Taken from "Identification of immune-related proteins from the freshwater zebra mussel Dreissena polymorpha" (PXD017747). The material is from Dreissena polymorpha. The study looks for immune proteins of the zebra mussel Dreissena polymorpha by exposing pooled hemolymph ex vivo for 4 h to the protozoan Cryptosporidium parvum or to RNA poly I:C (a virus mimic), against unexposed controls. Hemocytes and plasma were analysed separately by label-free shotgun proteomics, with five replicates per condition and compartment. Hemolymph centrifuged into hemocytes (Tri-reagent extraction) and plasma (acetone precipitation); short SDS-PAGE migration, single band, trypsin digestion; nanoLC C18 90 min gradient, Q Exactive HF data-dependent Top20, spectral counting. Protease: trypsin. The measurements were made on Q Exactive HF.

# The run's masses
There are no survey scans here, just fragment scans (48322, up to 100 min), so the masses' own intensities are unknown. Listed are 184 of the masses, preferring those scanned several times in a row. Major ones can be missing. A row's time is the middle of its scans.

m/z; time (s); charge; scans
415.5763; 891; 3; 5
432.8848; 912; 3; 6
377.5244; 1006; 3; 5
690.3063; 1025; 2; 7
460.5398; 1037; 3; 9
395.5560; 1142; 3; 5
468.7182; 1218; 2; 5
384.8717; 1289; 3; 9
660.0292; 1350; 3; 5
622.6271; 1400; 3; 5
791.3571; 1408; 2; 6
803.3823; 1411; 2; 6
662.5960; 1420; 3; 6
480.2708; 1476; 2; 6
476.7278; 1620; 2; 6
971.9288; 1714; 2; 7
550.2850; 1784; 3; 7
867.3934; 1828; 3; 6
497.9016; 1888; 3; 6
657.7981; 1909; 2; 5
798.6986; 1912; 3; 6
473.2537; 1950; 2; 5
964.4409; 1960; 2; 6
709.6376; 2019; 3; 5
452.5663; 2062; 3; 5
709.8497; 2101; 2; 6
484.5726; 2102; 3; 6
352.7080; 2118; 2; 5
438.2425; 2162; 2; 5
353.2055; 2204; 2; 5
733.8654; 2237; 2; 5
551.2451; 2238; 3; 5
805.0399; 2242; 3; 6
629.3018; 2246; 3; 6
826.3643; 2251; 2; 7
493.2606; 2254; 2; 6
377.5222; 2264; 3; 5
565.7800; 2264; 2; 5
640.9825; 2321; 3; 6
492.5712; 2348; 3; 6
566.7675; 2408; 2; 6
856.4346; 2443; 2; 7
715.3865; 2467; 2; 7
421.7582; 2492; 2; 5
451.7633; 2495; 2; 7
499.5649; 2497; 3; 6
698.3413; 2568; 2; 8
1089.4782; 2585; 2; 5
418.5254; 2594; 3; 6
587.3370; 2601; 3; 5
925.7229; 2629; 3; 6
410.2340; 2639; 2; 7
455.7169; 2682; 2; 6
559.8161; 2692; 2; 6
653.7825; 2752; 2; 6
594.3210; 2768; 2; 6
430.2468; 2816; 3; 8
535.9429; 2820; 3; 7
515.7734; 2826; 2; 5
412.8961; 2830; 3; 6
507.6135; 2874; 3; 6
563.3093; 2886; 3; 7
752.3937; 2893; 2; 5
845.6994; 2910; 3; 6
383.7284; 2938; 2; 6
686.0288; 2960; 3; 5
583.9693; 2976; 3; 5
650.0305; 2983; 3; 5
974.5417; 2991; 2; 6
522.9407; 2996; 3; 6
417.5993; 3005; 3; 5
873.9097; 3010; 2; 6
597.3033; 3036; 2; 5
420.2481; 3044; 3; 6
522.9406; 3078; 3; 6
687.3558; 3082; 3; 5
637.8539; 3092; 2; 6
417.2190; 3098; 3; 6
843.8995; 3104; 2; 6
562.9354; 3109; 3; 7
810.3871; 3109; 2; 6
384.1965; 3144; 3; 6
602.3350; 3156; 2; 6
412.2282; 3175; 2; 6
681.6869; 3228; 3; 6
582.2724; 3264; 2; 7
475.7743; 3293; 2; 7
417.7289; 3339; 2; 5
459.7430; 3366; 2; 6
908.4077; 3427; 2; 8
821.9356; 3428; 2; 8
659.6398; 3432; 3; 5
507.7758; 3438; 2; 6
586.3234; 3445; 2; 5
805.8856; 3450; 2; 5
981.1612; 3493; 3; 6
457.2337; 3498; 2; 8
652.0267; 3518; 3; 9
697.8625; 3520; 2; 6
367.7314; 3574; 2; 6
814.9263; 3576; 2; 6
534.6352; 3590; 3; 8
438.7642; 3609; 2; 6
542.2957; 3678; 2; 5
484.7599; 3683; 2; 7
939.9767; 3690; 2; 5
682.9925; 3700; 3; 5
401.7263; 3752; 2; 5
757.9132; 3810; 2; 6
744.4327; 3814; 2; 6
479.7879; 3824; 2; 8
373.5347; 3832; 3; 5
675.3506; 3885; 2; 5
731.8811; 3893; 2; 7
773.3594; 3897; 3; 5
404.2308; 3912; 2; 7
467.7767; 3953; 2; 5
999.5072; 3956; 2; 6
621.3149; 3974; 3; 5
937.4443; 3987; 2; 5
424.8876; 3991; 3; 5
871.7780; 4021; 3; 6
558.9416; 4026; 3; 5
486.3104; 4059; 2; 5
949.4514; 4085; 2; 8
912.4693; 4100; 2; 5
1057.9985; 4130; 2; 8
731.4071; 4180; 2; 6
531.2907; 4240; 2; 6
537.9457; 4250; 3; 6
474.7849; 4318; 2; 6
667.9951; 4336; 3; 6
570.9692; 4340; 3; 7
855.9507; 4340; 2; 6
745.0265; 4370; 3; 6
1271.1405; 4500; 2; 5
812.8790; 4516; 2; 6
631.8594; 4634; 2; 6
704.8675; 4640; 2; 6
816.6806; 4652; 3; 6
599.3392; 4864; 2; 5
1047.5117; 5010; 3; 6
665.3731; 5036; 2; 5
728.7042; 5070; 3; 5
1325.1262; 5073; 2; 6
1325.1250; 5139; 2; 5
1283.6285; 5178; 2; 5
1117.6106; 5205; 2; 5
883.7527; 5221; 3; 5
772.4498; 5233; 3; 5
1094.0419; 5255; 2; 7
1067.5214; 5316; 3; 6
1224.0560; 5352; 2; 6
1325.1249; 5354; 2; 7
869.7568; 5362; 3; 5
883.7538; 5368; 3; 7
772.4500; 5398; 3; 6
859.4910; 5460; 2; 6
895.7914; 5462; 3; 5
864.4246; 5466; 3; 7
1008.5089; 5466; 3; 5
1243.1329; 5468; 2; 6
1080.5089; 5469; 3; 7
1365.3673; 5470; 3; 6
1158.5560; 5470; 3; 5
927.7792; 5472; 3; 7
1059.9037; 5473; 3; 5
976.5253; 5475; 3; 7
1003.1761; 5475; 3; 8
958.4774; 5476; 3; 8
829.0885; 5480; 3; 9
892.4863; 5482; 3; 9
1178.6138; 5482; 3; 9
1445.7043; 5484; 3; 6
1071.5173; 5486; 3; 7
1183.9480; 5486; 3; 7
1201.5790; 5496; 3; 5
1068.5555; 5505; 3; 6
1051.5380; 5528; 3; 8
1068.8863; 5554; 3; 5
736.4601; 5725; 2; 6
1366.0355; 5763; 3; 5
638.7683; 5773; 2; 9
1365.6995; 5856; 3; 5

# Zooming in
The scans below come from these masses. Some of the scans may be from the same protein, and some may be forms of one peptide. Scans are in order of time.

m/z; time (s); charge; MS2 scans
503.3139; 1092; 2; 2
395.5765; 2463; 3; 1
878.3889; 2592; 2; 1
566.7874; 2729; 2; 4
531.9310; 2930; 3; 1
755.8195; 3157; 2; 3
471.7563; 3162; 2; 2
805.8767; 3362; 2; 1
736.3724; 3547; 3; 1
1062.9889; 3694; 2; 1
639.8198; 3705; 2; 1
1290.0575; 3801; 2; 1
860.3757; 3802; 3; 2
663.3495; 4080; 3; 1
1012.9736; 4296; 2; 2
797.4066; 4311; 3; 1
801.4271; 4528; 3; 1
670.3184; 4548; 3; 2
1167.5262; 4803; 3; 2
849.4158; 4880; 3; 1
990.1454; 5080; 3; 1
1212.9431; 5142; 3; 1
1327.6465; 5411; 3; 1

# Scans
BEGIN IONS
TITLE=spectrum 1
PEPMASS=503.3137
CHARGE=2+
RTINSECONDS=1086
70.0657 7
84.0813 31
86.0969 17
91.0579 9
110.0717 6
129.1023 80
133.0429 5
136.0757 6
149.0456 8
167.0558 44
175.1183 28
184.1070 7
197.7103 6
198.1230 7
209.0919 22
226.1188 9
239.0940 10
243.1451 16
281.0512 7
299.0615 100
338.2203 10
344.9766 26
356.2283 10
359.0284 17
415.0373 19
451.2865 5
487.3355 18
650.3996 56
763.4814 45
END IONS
Hits:
#1 KNLLSKFR (prob. 60%)
Source protein: Uncharacterized protein (DPMN_168940, A0A9D4F2W6), if the peptide is right
Fragment annotation: 84.0813 imm(K-17); 86.0969 imm(L/I); 175.1183 y1; 226.1188 b2-17; 243.1451 b2; 338.2203 b3-18; 356.2283 b3; 650.3996 y5; 763.4814 y6

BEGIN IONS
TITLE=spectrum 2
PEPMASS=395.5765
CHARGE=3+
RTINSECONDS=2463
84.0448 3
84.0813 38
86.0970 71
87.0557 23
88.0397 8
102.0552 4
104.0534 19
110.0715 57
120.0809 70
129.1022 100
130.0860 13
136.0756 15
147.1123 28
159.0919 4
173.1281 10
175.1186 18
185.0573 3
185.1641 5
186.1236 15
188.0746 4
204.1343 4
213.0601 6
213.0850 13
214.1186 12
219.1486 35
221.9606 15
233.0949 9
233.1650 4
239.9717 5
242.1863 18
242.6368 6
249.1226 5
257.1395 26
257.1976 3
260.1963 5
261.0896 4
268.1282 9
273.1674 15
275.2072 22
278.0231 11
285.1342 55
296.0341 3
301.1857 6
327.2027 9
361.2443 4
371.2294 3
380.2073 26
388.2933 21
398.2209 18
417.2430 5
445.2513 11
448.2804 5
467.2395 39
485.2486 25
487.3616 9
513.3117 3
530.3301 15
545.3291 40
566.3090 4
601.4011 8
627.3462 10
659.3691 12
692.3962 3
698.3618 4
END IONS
Hits:
#1 HFLSVNVLKK (prob. 99%)
Source protein: Beta-hexosaminidase (DPMN_038219, A0A9D4MGN2)
Fragment annotation: 84.0813 imm(K-17); 86.0970 imm(L/I); 87.0557 imm(N); 110.0715 imm(H); 120.0809 imm(F); 129.1022 y1-18; 130.0860 y1-17; 147.1123 y1; 186.1236 internal-VN-28; 214.1186 internal-VN; 242.1863 internal-LK; 257.1395 a2; 257.1976 y2-18; 275.2072 y2; 285.1342 b2; 327.2027 internal-NVL; 380.2073 b3-18; 388.2933 y3; 398.2209 b3; 467.2395 b4-18; 485.2486 b4; 487.3616 y4; 566.3090 b5-18; 601.4011 y5; 698.3618 b6

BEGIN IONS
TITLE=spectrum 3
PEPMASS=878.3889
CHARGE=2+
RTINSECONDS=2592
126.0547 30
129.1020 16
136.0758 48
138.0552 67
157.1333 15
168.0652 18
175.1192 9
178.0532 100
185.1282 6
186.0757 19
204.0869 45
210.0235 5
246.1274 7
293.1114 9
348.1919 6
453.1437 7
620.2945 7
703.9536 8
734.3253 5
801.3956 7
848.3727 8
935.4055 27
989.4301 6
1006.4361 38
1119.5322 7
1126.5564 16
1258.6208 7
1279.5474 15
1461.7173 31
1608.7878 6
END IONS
Hits:
#1 AIYEC(+57.02)IASNNGGEETK (prob. 90%)
Source protein: Ig-like domain-containing protein (DPMN_144864, A0A9D4F2V6)
Fragment annotation: 129.1020 y1-18; 136.0758 imm(Y); 157.1333 a2; 185.1282 b2; 348.1919 b3; 453.1437 internal-YEC(+57.02); 620.2945 y6; 734.3253 y7; 848.3727 y8; 935.4055 y9; 989.4301 y10-17; 1006.4361 y10; 1119.5322 y11; 1279.5474 y12

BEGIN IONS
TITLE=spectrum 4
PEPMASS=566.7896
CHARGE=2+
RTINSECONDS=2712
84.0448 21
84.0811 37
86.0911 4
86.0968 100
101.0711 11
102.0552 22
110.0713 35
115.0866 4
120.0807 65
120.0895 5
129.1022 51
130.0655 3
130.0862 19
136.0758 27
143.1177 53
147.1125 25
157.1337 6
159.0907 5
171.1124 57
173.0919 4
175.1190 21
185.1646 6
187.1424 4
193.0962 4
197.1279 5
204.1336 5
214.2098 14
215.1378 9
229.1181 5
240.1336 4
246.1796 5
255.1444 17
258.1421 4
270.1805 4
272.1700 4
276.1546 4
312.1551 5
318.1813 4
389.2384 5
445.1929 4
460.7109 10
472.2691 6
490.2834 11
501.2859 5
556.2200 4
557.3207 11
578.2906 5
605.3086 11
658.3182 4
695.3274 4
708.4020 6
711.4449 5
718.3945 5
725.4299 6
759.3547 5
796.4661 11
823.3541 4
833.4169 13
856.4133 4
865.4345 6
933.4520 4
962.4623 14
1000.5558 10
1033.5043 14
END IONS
Hits:
#1 VAEDLDTLEK (prob. 99%)
Source protein: 4-hydroxyphenylpyruvate dioxygenase (DPMN_100231, A0A9D4LGE7)
Fragment annotation: 84.0448 imm(E-18); 84.0811 imm(K-17); 86.0968 imm(L/I); 102.0552 imm(E); 129.1022 y1-18; 130.0862 y1-17; 143.1177 a2; 147.1125 y1; 171.1124 b2; 258.1421 y2-18; 276.1546 y2; 389.2384 y3; 445.1929 internal-DLDT; 472.2691 y4-18; 490.2834 y4; 605.3086 y5; 718.3945 y6; 833.4169 y7; 962.4623 y8; 1033.5043 y9

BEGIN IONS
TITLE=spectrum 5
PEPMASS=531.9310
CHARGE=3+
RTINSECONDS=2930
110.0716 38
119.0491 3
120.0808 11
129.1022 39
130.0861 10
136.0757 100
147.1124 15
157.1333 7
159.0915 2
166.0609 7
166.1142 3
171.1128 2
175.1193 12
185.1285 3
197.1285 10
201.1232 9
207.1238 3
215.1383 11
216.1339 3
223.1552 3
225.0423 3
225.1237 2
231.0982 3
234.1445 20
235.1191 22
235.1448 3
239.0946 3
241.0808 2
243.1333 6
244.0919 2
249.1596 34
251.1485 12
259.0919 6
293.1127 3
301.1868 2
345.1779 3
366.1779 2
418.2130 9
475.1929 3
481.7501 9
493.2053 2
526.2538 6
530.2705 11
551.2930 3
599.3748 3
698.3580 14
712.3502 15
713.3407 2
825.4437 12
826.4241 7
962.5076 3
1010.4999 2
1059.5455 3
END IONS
Hits:
#1 YIEEPHISVYESK (prob. 99%)
Source protein: Ig-like domain-containing protein (DPMN_144864, A0A9D4F2V6)
Fragment annotation: 110.0716 imm(H); 129.1022 y1-18; 130.0861 y1-17; 136.0757 imm(Y); 147.1124 y1; 201.1232 internal-IS; 207.1238 internal-PH-28; 215.1383 internal-IE-28; 216.1339 y2-18; 223.1552 internal-HI-28; 225.1237 internal-IE-18; 231.0982 internal-EE-28; 234.1445 y2; 235.1191 internal-PH; 241.0808 internal-EE-18; 243.1333 internal-IE; 249.1596 a2; 251.1485 internal-HI; 259.0919 internal-EE; 293.1127 internal-YE; 345.1779 y3-18; 481.7501 y8^2; 493.2053 internal-EEPH; 526.2538 y4; 712.3502 y6; 1059.5455 y9

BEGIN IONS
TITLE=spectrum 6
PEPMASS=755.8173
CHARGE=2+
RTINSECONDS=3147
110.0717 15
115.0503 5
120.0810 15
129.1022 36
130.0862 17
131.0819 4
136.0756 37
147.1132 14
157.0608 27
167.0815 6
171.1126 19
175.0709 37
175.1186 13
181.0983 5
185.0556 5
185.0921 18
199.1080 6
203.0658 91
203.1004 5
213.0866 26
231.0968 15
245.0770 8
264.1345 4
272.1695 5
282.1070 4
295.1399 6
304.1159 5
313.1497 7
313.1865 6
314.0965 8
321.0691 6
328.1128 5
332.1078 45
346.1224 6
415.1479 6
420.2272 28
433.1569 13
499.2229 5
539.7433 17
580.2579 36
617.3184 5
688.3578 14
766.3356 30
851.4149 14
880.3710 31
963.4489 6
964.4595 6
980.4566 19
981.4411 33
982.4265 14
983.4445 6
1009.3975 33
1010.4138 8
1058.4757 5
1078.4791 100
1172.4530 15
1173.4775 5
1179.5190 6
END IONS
Hits:
#1 SDETPTNWC(+57.02)C(+57.02)LK (prob. 99%)
Source protein: Coactosin-like protein (DPMN_170267, A0A9D4DYX7)
Fragment annotation: 129.1022 y1-18; 130.0862 y1-17; 147.1132 y1; 171.1126 internal-TP-28; 175.0709 a2; 181.0983 internal-TP-18; 185.0556 b2-18; 199.1080 internal-TP; 203.0658 b2; 203.1004 internal-ET-28; 213.0866 internal-ET-18; 231.0968 internal-ET; 245.0770 internal-DE; 295.1399 internal-PTN-18; 304.1159 a3; 313.1497 internal-PTN; 314.0965 b3-18; 321.0691 internal-C(+57.02)C(+57.02); 328.1128 internal-DET-18; 332.1078 b3; 346.1224 internal-DET; 415.1479 b4-18; 420.2272 y3; 433.1569 b4; 539.7433 y8^2; 580.2579 y4; 766.3356 y5; 880.3710 y6; 1078.4791 y8; 1179.5190 y9

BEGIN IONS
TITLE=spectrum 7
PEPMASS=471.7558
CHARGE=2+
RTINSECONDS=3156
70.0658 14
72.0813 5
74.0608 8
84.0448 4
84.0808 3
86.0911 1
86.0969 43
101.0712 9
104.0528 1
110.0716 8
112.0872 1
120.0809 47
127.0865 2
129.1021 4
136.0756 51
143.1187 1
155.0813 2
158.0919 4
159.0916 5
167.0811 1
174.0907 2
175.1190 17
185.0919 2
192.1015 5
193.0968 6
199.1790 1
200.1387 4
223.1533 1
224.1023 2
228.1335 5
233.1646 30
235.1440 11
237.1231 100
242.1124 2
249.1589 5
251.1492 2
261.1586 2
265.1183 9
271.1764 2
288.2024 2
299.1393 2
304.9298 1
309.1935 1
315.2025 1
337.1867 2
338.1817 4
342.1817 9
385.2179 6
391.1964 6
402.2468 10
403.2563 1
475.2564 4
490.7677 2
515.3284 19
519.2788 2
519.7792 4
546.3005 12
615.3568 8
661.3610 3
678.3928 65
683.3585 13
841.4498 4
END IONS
Hits:
#1 TYYINLR (prob. 99%)
Source protein: 4-hydroxyphenylpyruvate dioxygenase (DPMN_100231, A0A9D4LGE7)
Fragment annotation: 74.0608 a1; 86.0969 imm(L/I); 112.0872 imm(R-17); 136.0756 imm(Y); 158.0919 y1-17; 175.1190 y1; 200.1387 internal-IN-28; 228.1335 internal-IN; 237.1231 a2; 265.1183 b2; 271.1764 y2-17; 288.2024 y2; 385.2179 y3-17; 391.1964 internal-YIN; 402.2468 y3; 515.3284 y4; 661.3610 y5-17; 678.3928 y5; 841.4498 y6

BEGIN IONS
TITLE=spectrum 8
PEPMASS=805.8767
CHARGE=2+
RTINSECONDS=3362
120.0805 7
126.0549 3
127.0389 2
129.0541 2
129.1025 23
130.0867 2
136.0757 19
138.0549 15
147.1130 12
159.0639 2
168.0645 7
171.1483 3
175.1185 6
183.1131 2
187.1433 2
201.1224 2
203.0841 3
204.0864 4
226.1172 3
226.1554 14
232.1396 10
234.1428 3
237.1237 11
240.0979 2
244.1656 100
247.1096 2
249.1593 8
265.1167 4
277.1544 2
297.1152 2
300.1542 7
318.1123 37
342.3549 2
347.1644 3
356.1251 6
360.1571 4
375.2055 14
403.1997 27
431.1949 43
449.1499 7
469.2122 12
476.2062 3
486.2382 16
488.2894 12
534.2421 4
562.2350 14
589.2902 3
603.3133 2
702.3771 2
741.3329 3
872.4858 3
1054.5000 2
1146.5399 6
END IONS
Hits:
#1 TYAENC(+57.02)GLIIEN(+0.98)GR (prob. 90%)
Source protein: Uncharacterized protein (DPMN_037781, A0A9D4ME16)
Fragment annotation: 136.0757 imm(Y); 175.1185 y1; 232.1396 y2; 237.1237 a2; 247.1096 b2-18; 265.1167 b2; 347.1644 y3; 476.2062 y4; 589.2902 y5; 702.3771 y6; 872.4858 y8; 1146.5399 y10

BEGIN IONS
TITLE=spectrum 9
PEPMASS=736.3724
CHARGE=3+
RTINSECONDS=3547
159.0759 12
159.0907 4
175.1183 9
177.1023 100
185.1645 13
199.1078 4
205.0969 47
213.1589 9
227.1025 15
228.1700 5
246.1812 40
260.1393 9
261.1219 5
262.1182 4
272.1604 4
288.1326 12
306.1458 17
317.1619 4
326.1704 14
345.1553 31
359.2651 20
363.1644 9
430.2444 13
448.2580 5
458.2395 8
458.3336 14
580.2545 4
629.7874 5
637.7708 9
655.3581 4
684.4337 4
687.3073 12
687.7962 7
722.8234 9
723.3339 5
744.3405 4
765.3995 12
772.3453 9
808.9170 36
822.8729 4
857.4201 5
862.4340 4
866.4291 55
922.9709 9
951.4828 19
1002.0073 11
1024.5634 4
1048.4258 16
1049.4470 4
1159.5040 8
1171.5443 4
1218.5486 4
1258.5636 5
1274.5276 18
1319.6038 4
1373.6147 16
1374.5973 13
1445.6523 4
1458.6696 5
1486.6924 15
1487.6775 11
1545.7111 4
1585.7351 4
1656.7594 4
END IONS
Hits:
#1 GFTGIDSGYERPENPEVIVK (prob. 99%)
Source protein: Uncharacterized protein (DPMN_027140, A0A9D4LU75)
Fragment annotation: 159.0759 internal-TG; 177.1023 a2; 185.1645 internal-VI-28; 199.1078 internal-PE-28; 205.0969 b2; 213.1589 internal-VI; 227.1025 internal-PE; 228.1700 y2-18; 246.1812 y2; 272.1604 internal-TGI; 288.1326 b3-18; 306.1458 b3; 326.1704 internal-PEV; 345.1553 b4-18; 359.2651 y3; 363.1644 b4; 458.2395 b5-18; 458.3336 y4; 655.3581 y11^2; 684.4337 y6; 765.3995 y13^2; 808.9170 y14^2; 857.4201 y15-18^2; 866.4291 y15^2; 922.9709 y16^2; 951.4828 y17^2; 1002.0073 y18^2; 1024.5634 y9

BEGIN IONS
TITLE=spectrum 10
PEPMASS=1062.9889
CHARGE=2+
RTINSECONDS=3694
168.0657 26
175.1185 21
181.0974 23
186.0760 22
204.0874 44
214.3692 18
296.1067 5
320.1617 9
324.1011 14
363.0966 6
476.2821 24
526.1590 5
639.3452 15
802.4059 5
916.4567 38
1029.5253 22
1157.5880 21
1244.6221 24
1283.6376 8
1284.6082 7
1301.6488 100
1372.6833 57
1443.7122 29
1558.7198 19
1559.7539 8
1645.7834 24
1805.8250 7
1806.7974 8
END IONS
Hits:
#1 GVYC(+57.02)SDAAGSQINYYSTIR (prob. 99%)
Source protein: Di-N-acetylchitobiase (DPMN_062221, A0A9D4HJ44)
Fragment annotation: 175.1185 y1; 296.1067 internal-YC(+57.02)-28; 320.1617 b3; 324.1011 internal-YC(+57.02); 363.0966 internal-C(+57.02)SD; 476.2821 y4; 526.1590 internal-YC(+57.02)SD; 639.3452 y5; 802.4059 y6; 916.4567 y7; 1029.5253 y8; 1157.5880 y9; 1244.6221 y10; 1283.6376 y11-18; 1284.6082 y11-17; 1301.6488 y11; 1372.6833 y12; 1443.7122 y13; 1645.7834 y15; 1805.8250 y16

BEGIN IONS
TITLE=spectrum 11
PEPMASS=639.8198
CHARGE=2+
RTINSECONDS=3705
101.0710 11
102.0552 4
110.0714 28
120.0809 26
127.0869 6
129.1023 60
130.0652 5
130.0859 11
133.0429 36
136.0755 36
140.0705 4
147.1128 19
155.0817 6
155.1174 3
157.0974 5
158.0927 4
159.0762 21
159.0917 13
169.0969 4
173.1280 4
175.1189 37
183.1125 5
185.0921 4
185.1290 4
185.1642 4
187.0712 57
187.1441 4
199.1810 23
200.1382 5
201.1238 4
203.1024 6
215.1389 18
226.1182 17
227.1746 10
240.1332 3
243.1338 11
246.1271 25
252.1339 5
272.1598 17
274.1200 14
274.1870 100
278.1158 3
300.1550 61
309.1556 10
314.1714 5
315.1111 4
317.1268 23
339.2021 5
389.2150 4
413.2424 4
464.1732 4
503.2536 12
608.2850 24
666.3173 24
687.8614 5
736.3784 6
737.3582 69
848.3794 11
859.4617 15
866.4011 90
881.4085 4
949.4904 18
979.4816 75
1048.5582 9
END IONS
Hits:
#1 DAIIEAYNDVR (prob. 99%)
Source protein: Coactosin-like protein (DPMN_170267, A0A9D4DYX7)
Fragment annotation: 102.0552 imm(E); 136.0755 imm(Y); 158.0927 y1-17; 159.0762 a2; 175.1189 y1; 185.1290 internal-AI; 187.0712 b2; 199.1810 internal-II-28; 215.1389 internal-IE-28; 227.1746 internal-II; 243.1338 internal-IE; 272.1598 a3; 274.1870 y2; 278.1158 internal-YN; 300.1550 b3; 314.1714 internal-IEA; 389.2150 y3; 413.2424 b4; 503.2536 y4; 666.3173 y5; 737.3582 y6; 848.3794 y7-18; 866.4011 y7; 979.4816 y8

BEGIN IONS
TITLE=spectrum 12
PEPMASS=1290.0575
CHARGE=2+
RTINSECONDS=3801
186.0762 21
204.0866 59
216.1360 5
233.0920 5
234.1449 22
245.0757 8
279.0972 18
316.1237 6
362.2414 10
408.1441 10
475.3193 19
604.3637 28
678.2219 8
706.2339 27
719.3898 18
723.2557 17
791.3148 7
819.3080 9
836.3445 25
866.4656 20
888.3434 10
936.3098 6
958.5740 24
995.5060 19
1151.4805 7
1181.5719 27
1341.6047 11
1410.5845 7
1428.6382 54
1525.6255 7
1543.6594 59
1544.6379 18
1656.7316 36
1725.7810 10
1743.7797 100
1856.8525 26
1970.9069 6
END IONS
Hits:
#1 YDESNNLSLDSC(+57.02)GEEFDELKSK (prob. 99%)
Source protein: Coactosin-like protein (DPMN_170267, A0A9D4DYX7)
Fragment annotation: 216.1360 y2-18; 234.1449 y2; 245.0757 internal-DE; 279.0972 b2; 316.1237 internal-SNN; 362.2414 y3; 408.1441 b3; 475.3193 y4; 604.3637 y5; 706.2339 b6-17; 719.3898 y6; 723.2557 b6; 819.3080 b7-17; 836.3445 b7; 866.4656 y7; 995.5060 y8; 1151.4805 b10; 1181.5719 y10; 1341.6047 y11; 1428.6382 y12; 1525.6255 y13-18; 1543.6594 y13; 1656.7316 y14; 1725.7810 y15-18; 1743.7797 y15; 1856.8525 y16; 1970.9069 y17

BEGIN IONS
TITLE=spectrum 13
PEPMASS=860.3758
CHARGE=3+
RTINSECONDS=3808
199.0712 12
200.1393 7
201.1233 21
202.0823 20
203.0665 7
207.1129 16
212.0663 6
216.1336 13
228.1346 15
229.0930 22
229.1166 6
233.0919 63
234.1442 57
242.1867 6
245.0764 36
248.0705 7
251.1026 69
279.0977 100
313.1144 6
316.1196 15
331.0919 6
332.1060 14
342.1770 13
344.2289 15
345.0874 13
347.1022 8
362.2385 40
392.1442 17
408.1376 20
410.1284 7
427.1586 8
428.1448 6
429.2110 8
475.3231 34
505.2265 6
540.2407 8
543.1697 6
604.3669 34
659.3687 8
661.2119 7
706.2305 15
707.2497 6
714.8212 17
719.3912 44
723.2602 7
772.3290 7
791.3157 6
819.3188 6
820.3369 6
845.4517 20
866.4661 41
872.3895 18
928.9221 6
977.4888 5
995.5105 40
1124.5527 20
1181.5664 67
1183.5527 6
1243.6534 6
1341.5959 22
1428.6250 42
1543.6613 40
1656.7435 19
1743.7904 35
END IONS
Same neutral mass as scan 12, at another charge and at about the same time. Recurring here: scan 12's y7, y8, y10, y11, y12, y13, y14 and y15.
Hits:
#1 YDESNNLSLDSC(+57.02)GEEFDELKSK (prob. 99%)
Source protein: Coactosin-like protein (DPMN_170267, A0A9D4DYX7)
Fragment annotation: 200.1393 internal-NL-28; 201.1233 internal-LS; 202.0823 internal-SN; 203.0665 internal-DS; 216.1336 y2-18; 228.1346 internal-NL; 229.0930 internal-NN; 229.1166 internal-LD; 234.1442 y2; 242.1867 internal-LK; 245.0764 internal-DE; 248.0705 internal-SC(+57.02); 251.1026 a2; 279.0977 b2; 332.1060 internal-DES; 342.1770 internal-NNL; 344.2289 y3-18; 347.1022 internal-C(+57.02)GE; 362.2385 y3; 392.1442 internal-EFD; 408.1376 b3; 429.2110 internal-SNNL; 475.3231 y4; 505.2265 internal-FDEL; 604.3669 y5; 706.2305 b6-17; 714.8212 y12^2; 719.3912 y6; 723.2602 b6; 772.3290 y13^2; 819.3188 b7-17; 866.4661 y7; 872.3895 y15^2; 928.9221 y16^2; 977.4888 y8-18; 995.5105 y8; 1124.5527 y9; 1181.5664 y10; 1341.5959 y11; 1428.6250 y12; 1543.6613 y13; 1656.7435 y14; 1743.7904 y15

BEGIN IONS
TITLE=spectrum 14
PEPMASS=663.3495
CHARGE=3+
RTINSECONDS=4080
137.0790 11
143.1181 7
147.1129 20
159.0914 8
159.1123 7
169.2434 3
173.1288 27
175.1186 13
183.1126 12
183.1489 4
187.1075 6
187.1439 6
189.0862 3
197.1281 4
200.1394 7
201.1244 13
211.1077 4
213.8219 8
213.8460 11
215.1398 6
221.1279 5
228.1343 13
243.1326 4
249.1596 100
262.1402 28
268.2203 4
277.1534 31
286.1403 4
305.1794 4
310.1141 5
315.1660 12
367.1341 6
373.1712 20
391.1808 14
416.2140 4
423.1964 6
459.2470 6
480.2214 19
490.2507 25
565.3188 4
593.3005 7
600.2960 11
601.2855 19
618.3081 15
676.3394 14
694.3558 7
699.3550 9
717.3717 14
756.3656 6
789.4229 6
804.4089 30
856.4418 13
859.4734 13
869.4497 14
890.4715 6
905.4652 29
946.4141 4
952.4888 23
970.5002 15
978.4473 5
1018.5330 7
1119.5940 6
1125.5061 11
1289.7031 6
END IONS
Hits:
#1 YLLGDHGLTITSVQVEDK (prob. 99%)
Source protein: Ig-like domain-containing protein (DPMN_144864, A0A9D4F2V6)
Fragment annotation: 147.1129 y1; 159.1123 internal-SV-28; 187.1075 internal-SV; 187.1439 internal-LT-28; 189.0862 internal-TS; 197.1281 internal-LT-18; 200.1394 internal-VQ-28; 215.1398 internal-LT; 228.1343 internal-VQ; 249.1596 a2; 262.1402 y2; 277.1534 b2; 286.1403 internal-LGD; 310.1141 internal-GDH; 315.1660 internal-SVQ; 367.1341 internal-GDHG; 373.1712 y3-18; 391.1808 y3; 416.2140 internal-TSVQ; 423.1964 internal-LGDH; 490.2507 y4; 600.2960 y5-18; 601.2855 y5-17; 618.3081 y5; 699.3550 b6; 717.3717 y6; 756.3656 b7; 804.4089 y7; 856.4418 y16^2; 869.4497 b8; 905.4652 y8; 952.4888 b9-18; 970.5002 b9; 1018.5330 y9; 1119.5940 y10; 1289.7031 y12

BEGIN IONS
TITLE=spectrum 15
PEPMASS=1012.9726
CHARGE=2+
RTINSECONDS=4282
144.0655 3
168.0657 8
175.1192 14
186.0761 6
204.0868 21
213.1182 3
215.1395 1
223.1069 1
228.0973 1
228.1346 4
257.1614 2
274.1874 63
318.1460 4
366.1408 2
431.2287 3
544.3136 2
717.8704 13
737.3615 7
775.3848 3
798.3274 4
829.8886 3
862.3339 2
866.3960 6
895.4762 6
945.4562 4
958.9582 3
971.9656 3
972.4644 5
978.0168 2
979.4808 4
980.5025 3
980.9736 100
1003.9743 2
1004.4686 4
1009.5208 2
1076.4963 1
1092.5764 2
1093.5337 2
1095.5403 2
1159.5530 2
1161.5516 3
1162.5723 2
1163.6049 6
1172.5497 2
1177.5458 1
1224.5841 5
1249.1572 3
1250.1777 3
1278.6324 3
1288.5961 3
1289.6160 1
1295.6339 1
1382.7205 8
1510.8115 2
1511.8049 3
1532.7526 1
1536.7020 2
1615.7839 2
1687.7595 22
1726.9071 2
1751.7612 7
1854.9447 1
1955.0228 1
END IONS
Against scan 11, the neutral mass is about 746.31 Da heavier. Shared peaks include that scan's y1, y2, y6, y7 and y8. Shifted by that mass: that scan's b4 to 1159.5530 (b10 here).
Hits:
#1 (+42.01)-ANM(+15.99)TDRDAIIEAYNDVR (prob. 99%)
Source protein: Coactosin-like protein (DPMN_170267, A0A9D4DYX7)
Fragment annotation: 175.1192 y1; 228.0973 b2; 257.1614 y2-17; 274.1874 y2; 717.8704 y12^2; 737.3615 y6; 775.3848 y13^2; 862.3339 b7; 866.3960 y7; 979.4808 y8; 980.9736 precursor-64^2; 1003.9743 precursor-18^2; 1004.4686 precursor-17^2; 1092.5764 y9; 1095.5403 b10-64; 1159.5530 b10; 1163.6049 y10; 1224.5841 b11-64; 1278.6324 y11; 1288.5961 b11; 1532.7526 y13-17; 1687.7595 b15-64; 1751.7612 b15

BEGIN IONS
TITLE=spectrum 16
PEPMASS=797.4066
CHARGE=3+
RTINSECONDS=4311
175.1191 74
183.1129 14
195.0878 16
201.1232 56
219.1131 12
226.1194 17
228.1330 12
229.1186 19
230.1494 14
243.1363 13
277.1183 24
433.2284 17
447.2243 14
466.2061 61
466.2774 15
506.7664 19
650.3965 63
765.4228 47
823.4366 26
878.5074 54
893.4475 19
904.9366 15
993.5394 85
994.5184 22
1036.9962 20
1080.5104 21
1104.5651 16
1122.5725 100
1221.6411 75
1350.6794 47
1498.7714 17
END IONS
Hits:
#1 HGDGVKDIAFEVEDLDAIYKR (prob. 99%)
Source protein: 4-hydroxyphenylpyruvate dioxygenase (DPMN_100231, A0A9D4LGE7)
Fragment annotation: 175.1191 y1; 195.0878 b2; 201.1232 internal-DI-28; 219.1131 internal-AF; 229.1186 internal-DI; 277.1183 internal-FE; 447.2243 b9^2; 466.2061 b5; 466.2774 y3; 650.3965 y5; 765.4228 y6; 878.5074 y7; 893.4475 b9; 993.5394 y8; 1104.5651 y9-18; 1122.5725 y9; 1221.6411 y10; 1350.6794 y11

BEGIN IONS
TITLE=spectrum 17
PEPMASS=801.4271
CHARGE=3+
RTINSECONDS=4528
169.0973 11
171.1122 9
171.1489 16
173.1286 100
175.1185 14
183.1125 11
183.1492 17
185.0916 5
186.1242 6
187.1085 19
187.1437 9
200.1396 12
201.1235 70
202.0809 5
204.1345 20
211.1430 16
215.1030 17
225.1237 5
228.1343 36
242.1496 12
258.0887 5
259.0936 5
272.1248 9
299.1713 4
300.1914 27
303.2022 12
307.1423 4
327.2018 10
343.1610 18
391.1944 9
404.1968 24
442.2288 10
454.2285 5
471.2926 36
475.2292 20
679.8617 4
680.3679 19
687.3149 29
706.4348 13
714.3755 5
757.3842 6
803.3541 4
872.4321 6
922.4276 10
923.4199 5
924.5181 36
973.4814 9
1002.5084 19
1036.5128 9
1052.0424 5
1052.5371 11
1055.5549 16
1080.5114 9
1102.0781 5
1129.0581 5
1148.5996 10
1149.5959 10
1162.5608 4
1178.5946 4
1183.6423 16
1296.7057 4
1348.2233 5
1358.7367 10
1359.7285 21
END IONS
Hits:
#1 SIVVSNFEETIKMPINEPAVGK (prob. 90%)
Source protein: 4-hydroxyphenylpyruvate dioxygenase (DPMN_100231, A0A9D4LGE7)
Fragment annotation: 169.0973 internal-PA; 171.1122 internal-AV; 173.1286 a2; 183.1125 b2-18; 183.1492 internal-PI-28; 186.1242 y2-18; 187.1085 y2-17; 200.1396 internal-IN-28; 201.1235 b2; 202.0809 internal-SN; 204.1345 y2; 211.1430 internal-PI; 228.1343 internal-IN; 259.0936 internal-EE; 300.1914 b3; 303.2022 y3; 454.2285 internal-PINE; 471.2926 y5; 714.3755 y7; 924.5181 y9; 1002.5084 y18^2; 1052.0424 y19^2; 1052.5371 y19^2 isotope; 1055.5549 y10; 1149.5959 y21-17^2; 1183.6423 y11

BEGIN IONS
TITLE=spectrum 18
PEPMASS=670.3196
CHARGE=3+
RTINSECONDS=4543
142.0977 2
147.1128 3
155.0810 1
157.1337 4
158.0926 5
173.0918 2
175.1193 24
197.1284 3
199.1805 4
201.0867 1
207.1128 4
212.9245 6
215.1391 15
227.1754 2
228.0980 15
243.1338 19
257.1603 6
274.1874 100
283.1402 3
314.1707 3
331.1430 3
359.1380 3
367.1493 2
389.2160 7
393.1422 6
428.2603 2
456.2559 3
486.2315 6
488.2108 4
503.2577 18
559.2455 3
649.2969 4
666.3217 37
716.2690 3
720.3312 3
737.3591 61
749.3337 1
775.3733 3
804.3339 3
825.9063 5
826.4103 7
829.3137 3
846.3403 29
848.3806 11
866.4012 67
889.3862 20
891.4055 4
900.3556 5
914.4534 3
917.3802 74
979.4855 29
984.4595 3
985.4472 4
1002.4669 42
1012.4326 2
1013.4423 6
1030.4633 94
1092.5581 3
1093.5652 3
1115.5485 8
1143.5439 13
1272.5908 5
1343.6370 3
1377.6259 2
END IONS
Against scan 15, this peptide measures about 15.99 Da lighter. Recurring here: scan 15's b2, y1, y2, y6, y7 and y8. Moved by the same mass: scan 15's b7 to 846.3403, b10 to 1143.5439, b11 to 1272.5908.
Hits:
#1 (+42.01)-ANMTDRDAIIEAYNDVR (prob. 99%)
Source protein: Coactosin-like protein (DPMN_170267, A0A9D4DYX7)
Fragment annotation: 158.0926 y1-17; 173.0918 internal-EA-28; 175.1193 y1; 199.1805 internal-II-28; 201.0867 internal-EA; 215.1391 internal-IE-28; 227.1754 internal-II; 228.0980 b2; 243.1338 internal-IE; 257.1603 y2-17; 274.1874 y2; 314.1707 internal-IEA; 331.1430 a3; 359.1380 b3; 389.2160 y3; 393.1422 internal-YND; 456.2559 internal-RDAI; 486.2315 y4-17; 488.2108 internal-TDRD; 503.2577 y4; 649.2969 y5-17; 666.3217 y5; 720.3312 y6-17; 737.3591 y6; 825.9063 y14^2; 826.4103 y14^2 isotope; 829.3137 b7-17; 846.3403 b7; 866.4012 y7; 889.3862 a8; 900.3556 b8-17; 917.3802 b8; 979.4855 y8; 1002.4669 a9; 1013.4423 b9-17; 1030.4633 b9; 1115.5485 a10; 1143.5439 b10; 1272.5908 b11; 1343.6370 b12

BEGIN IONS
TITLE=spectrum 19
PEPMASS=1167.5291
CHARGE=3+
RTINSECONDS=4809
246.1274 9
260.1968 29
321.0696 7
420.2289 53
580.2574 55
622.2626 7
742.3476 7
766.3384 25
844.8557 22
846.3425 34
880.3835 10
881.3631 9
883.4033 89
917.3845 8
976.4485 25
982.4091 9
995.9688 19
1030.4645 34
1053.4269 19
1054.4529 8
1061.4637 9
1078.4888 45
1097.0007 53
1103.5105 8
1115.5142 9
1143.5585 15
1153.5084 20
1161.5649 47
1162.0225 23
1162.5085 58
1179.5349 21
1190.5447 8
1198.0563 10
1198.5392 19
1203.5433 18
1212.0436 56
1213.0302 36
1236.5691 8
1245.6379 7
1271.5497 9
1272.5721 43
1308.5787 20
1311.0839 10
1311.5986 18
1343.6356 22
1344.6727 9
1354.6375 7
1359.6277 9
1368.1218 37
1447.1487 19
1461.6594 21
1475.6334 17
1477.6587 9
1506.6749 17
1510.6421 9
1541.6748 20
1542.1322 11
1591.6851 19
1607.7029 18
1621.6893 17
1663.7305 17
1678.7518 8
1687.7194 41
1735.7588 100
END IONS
Compared with scan 18, the neutral mass is about 1491.63 Da heavier. The peaks in common include that scan's b7, b8, b9, b10, b11 and b12.
Hits:
#1 (+42.01)-ANMTDRDAIIEAYNDVRSDETPTNWC(+57.02)C(+57.02)LK (prob. 90%)
Source protein: Coactosin-like protein (DPMN_170267, A0A9D4DYX7)
Fragment annotation: 260.1968 y2; 321.0696 internal-C(+57.02)C(+57.02); 420.2289 y3; 580.2574 y4; 766.3384 y5; 846.3425 b7; 880.3835 y6; 883.4033 y14^2; 917.3845 b8; 995.9688 b17^2; 1030.4645 b9; 1061.4637 y8-17; 1078.4888 y8; 1097.0007 b19^2; 1143.5585 b10; 1162.5085 y9-17; 1179.5349 y9; 1203.5433 b21-17^2; 1212.0436 b21^2; 1272.5721 b11; 1308.5787 y10; 1311.0839 b23^2; 1343.6356 b12; 1359.6277 b24-17^2; 1368.1218 b24^2; 1506.6749 b13; 1510.6421 y12; 1735.7588 b15

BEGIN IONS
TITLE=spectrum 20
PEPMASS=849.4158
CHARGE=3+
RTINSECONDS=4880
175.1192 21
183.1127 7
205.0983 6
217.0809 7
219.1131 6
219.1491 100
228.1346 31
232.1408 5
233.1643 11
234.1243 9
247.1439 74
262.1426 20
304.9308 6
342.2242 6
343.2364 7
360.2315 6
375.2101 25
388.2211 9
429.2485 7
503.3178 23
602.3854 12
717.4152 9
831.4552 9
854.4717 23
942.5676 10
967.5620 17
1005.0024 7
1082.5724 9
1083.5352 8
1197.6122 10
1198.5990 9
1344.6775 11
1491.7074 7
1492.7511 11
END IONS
Hits:
#1 VFLNFASEM(+15.99)FFDDLHDVKLDK (prob. 99%)
Source protein: Coactosin-like protein (DPMN_170267, A0A9D4DYX7)
Fragment annotation: 217.0809 internal-SE; 219.1131 internal-FA; 219.1491 a2; 228.1346 internal-LN; 247.1439 b2; 262.1426 y2; 360.2315 b3; 503.3178 y4; 602.3854 y5; 717.4152 y6; 854.4717 y7; 967.5620 y8; 1082.5724 y9; 1197.6122 y10; 1344.6775 y11

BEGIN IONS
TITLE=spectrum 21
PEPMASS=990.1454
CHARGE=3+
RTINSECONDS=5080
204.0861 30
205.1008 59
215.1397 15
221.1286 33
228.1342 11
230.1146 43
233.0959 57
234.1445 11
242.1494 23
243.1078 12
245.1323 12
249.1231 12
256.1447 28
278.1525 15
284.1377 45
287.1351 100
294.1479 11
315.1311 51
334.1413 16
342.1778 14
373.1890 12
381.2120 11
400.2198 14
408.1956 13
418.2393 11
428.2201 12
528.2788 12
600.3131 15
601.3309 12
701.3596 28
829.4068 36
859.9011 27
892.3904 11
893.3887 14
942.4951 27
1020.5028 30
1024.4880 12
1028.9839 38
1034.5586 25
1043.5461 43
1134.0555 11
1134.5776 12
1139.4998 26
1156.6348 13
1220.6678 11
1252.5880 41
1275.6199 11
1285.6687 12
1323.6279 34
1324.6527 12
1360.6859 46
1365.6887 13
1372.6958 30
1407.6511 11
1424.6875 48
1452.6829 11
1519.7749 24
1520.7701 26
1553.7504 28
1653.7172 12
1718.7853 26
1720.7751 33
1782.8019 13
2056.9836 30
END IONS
Hits:
#1 TQGMPWPLPFQMTSSEDQLFIDKDR isolated at M+1 (prob. 90%)
Source protein: Beta-hexosaminidase (DPMN_038219, A0A9D4MGN2)
Fragment annotation: 230.1146 b2; 287.1351 b3; 373.1890 internal-PFQ; 418.2393 y3; 1028.9839 y17^2; 1034.5586 y8; 1134.0555 y19^2; 1275.6199 y21^2; 1365.6887 y11; 1424.6875 y24-18^2; 1452.6829 y12; 1553.7504 y13; 2056.9836 y17

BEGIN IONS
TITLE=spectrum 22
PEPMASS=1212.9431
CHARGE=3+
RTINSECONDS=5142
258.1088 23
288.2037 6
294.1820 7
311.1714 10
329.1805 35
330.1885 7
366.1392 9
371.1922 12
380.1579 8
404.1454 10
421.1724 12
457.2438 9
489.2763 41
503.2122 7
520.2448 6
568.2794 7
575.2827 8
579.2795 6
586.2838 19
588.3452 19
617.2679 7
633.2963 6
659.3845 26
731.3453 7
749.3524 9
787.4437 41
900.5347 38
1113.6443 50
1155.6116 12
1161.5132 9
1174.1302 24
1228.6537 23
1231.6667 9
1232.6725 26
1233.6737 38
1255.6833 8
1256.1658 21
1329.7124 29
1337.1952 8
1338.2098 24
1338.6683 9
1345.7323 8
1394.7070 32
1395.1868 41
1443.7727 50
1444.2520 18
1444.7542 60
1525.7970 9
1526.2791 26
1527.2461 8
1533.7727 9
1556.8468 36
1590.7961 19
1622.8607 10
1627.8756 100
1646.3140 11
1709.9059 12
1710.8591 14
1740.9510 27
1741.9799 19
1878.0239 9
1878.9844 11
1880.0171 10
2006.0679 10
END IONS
Hits:
#1 SQIQEYVDYYGGAGVQHIALNTDNVIQAVSNLR isolated at M+1 (prob. 99%)
Source protein: 4-hydroxyphenylpyruvate dioxygenase (DPMN_100231, A0A9D4LGE7)
Fragment annotation: 258.1088 internal-QE; 288.2037 y2; 311.1714 b3-18; 329.1805 b3; 371.1922 internal-IQE; 421.1724 internal-QEY; 457.2438 b4; 489.2763 y4; 520.2448 internal-QEYV; 568.2794 b5-18; 586.2838 b5; 588.3452 y5; 659.3845 y6; 731.3453 b6-18; 749.3524 b6; 787.4437 y7; 900.5347 y8; 1113.6443 y10; 1174.1302 y23^2; 1228.6537 y11; 1255.6833 y24^2; 1329.7124 y12; 1337.1952 y25^2; 1394.7070 y26^2; 1443.7727 y13; 1444.2520 y27^2; 1444.7542 y27^2 isotope; 1525.7970 y28^2; 1556.8468 y14; 1627.8756 y15; 1710.8591 y31^2; 1740.9510 y16; 1878.0239 y17; 2006.0679 y18

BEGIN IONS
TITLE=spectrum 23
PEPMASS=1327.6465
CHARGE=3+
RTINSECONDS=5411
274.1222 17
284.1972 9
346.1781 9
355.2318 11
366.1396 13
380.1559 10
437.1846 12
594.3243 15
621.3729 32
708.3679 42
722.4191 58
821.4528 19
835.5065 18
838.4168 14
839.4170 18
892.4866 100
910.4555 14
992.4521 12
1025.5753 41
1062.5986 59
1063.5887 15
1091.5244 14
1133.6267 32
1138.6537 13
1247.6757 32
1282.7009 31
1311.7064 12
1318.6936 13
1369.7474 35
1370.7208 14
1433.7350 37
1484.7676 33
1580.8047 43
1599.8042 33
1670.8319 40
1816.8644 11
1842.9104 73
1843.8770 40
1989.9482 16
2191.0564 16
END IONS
Hits: not identified

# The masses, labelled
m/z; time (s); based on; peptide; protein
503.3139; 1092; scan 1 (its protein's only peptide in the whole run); KNLLSKFR (uncertain); Uncharacterized protein (A0A9D4F2W6), if the peptide is right (rests on one peptide)
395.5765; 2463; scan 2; HFLSVNVLKK; Beta-hexosaminidase (A0A9D4MGN2)
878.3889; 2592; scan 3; AIYEC(+57.02)IASNNGGEETK; Ig-like domain-containing protein (A0A9D4F2V6)
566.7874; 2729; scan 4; VAEDLDTLEK; 4-hydroxyphenylpyruvate dioxygenase (A0A9D4LGE7)
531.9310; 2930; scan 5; YIEEPHISVYESK; Ig-like domain-containing protein (A0A9D4F2V6)
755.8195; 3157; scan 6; SDETPTNWC(+57.02)C(+57.02)LK; Coactosin-like protein (A0A9D4DYX7)
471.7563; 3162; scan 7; TYYINLR; 4-hydroxyphenylpyruvate dioxygenase (A0A9D4LGE7)
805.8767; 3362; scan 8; TYAENC(+57.02)GLIIEN(+0.98)GR; Uncharacterized protein (A0A9D4ME16)
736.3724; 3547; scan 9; GFTGIDSGYERPENPEVIVK; Uncharacterized protein (A0A9D4LU75)
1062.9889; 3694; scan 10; GVYC(+57.02)SDAAGSQINYYSTIR; Di-N-acetylchitobiase (A0A9D4HJ44)
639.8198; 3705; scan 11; DAIIEAYNDVR; Coactosin-like protein (A0A9D4DYX7)
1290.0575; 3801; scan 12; YDESNNLSLDSC(+57.02)GEEFDELKSK; Coactosin-like protein (A0A9D4DYX7)
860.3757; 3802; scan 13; YDESNNLSLDSC(+57.02)GEEFDELKSK; Coactosin-like protein (A0A9D4DYX7)
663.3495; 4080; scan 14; YLLGDHGLTITSVQVEDK; Ig-like domain-containing protein (A0A9D4F2V6)
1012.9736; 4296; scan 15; (+42.01)-ANM(+15.99)TDRDAIIEAYNDVR; Coactosin-like protein (A0A9D4DYX7)
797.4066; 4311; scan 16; HGDGVKDIAFEVEDLDAIYKR; 4-hydroxyphenylpyruvate dioxygenase (A0A9D4LGE7)
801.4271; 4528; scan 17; SIVVSNFEETIKMPINEPAVGK; 4-hydroxyphenylpyruvate dioxygenase (A0A9D4LGE7)
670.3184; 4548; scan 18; (+42.01)-ANMTDRDAIIEAYNDVR; Coactosin-like protein (A0A9D4DYX7)
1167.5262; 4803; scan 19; (+42.01)-ANMTDRDAIIEAYNDVRSDETPTNWC(+57.02)C(+57.02)LK; Coactosin-like protein (A0A9D4DYX7)
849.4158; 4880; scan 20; VFLNFASEM(+15.99)FFDDLHDVKLDK; Coactosin-like protein (A0A9D4DYX7)
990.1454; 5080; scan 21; TQGMPWPLPFQMTSSEDQLFIDKDR isolated at M+1; Beta-hexosaminidase (A0A9D4MGN2)
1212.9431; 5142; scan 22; SQIQEYVDYYGGAGVQHIALNTDNVIQAVSNLR isolated at M+1; 4-hydroxyphenylpyruvate dioxygenase (A0A9D4LGE7)
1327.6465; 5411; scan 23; unassigned; -

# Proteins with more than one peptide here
- Scans 2 and 21: 2 peptides of Beta-hexosaminidase (DPMN_038219, A0A9D4MGN2). These scans cover residues 38-62 and 213-222 of its 559 residues.
- Scans 3, 5 and 14: 3 peptides of Ig-like domain-containing protein (DPMN_144864, A0A9D4F2V6). These scans cover residues 118-130 and 541-574 of its 607 residues.
- Scans 4, 7, 16, 17 and 22: 5 peptides of 4-hydroxyphenylpyruvate dioxygenase (DPMN_100231, A0A9D4LGE7). These scans cover residues 90-110, 228-249, 252-284, 296-302 and 312-321 of its 383 residues.
- Scans 6, 11, 12, 13, 15, 18, 19 and 20: 6 peptides of Coactosin-like protein (DPMN_170267, A0A9D4DYX7). These scans cover residues 2-52 and 105-125 of its 143 residues.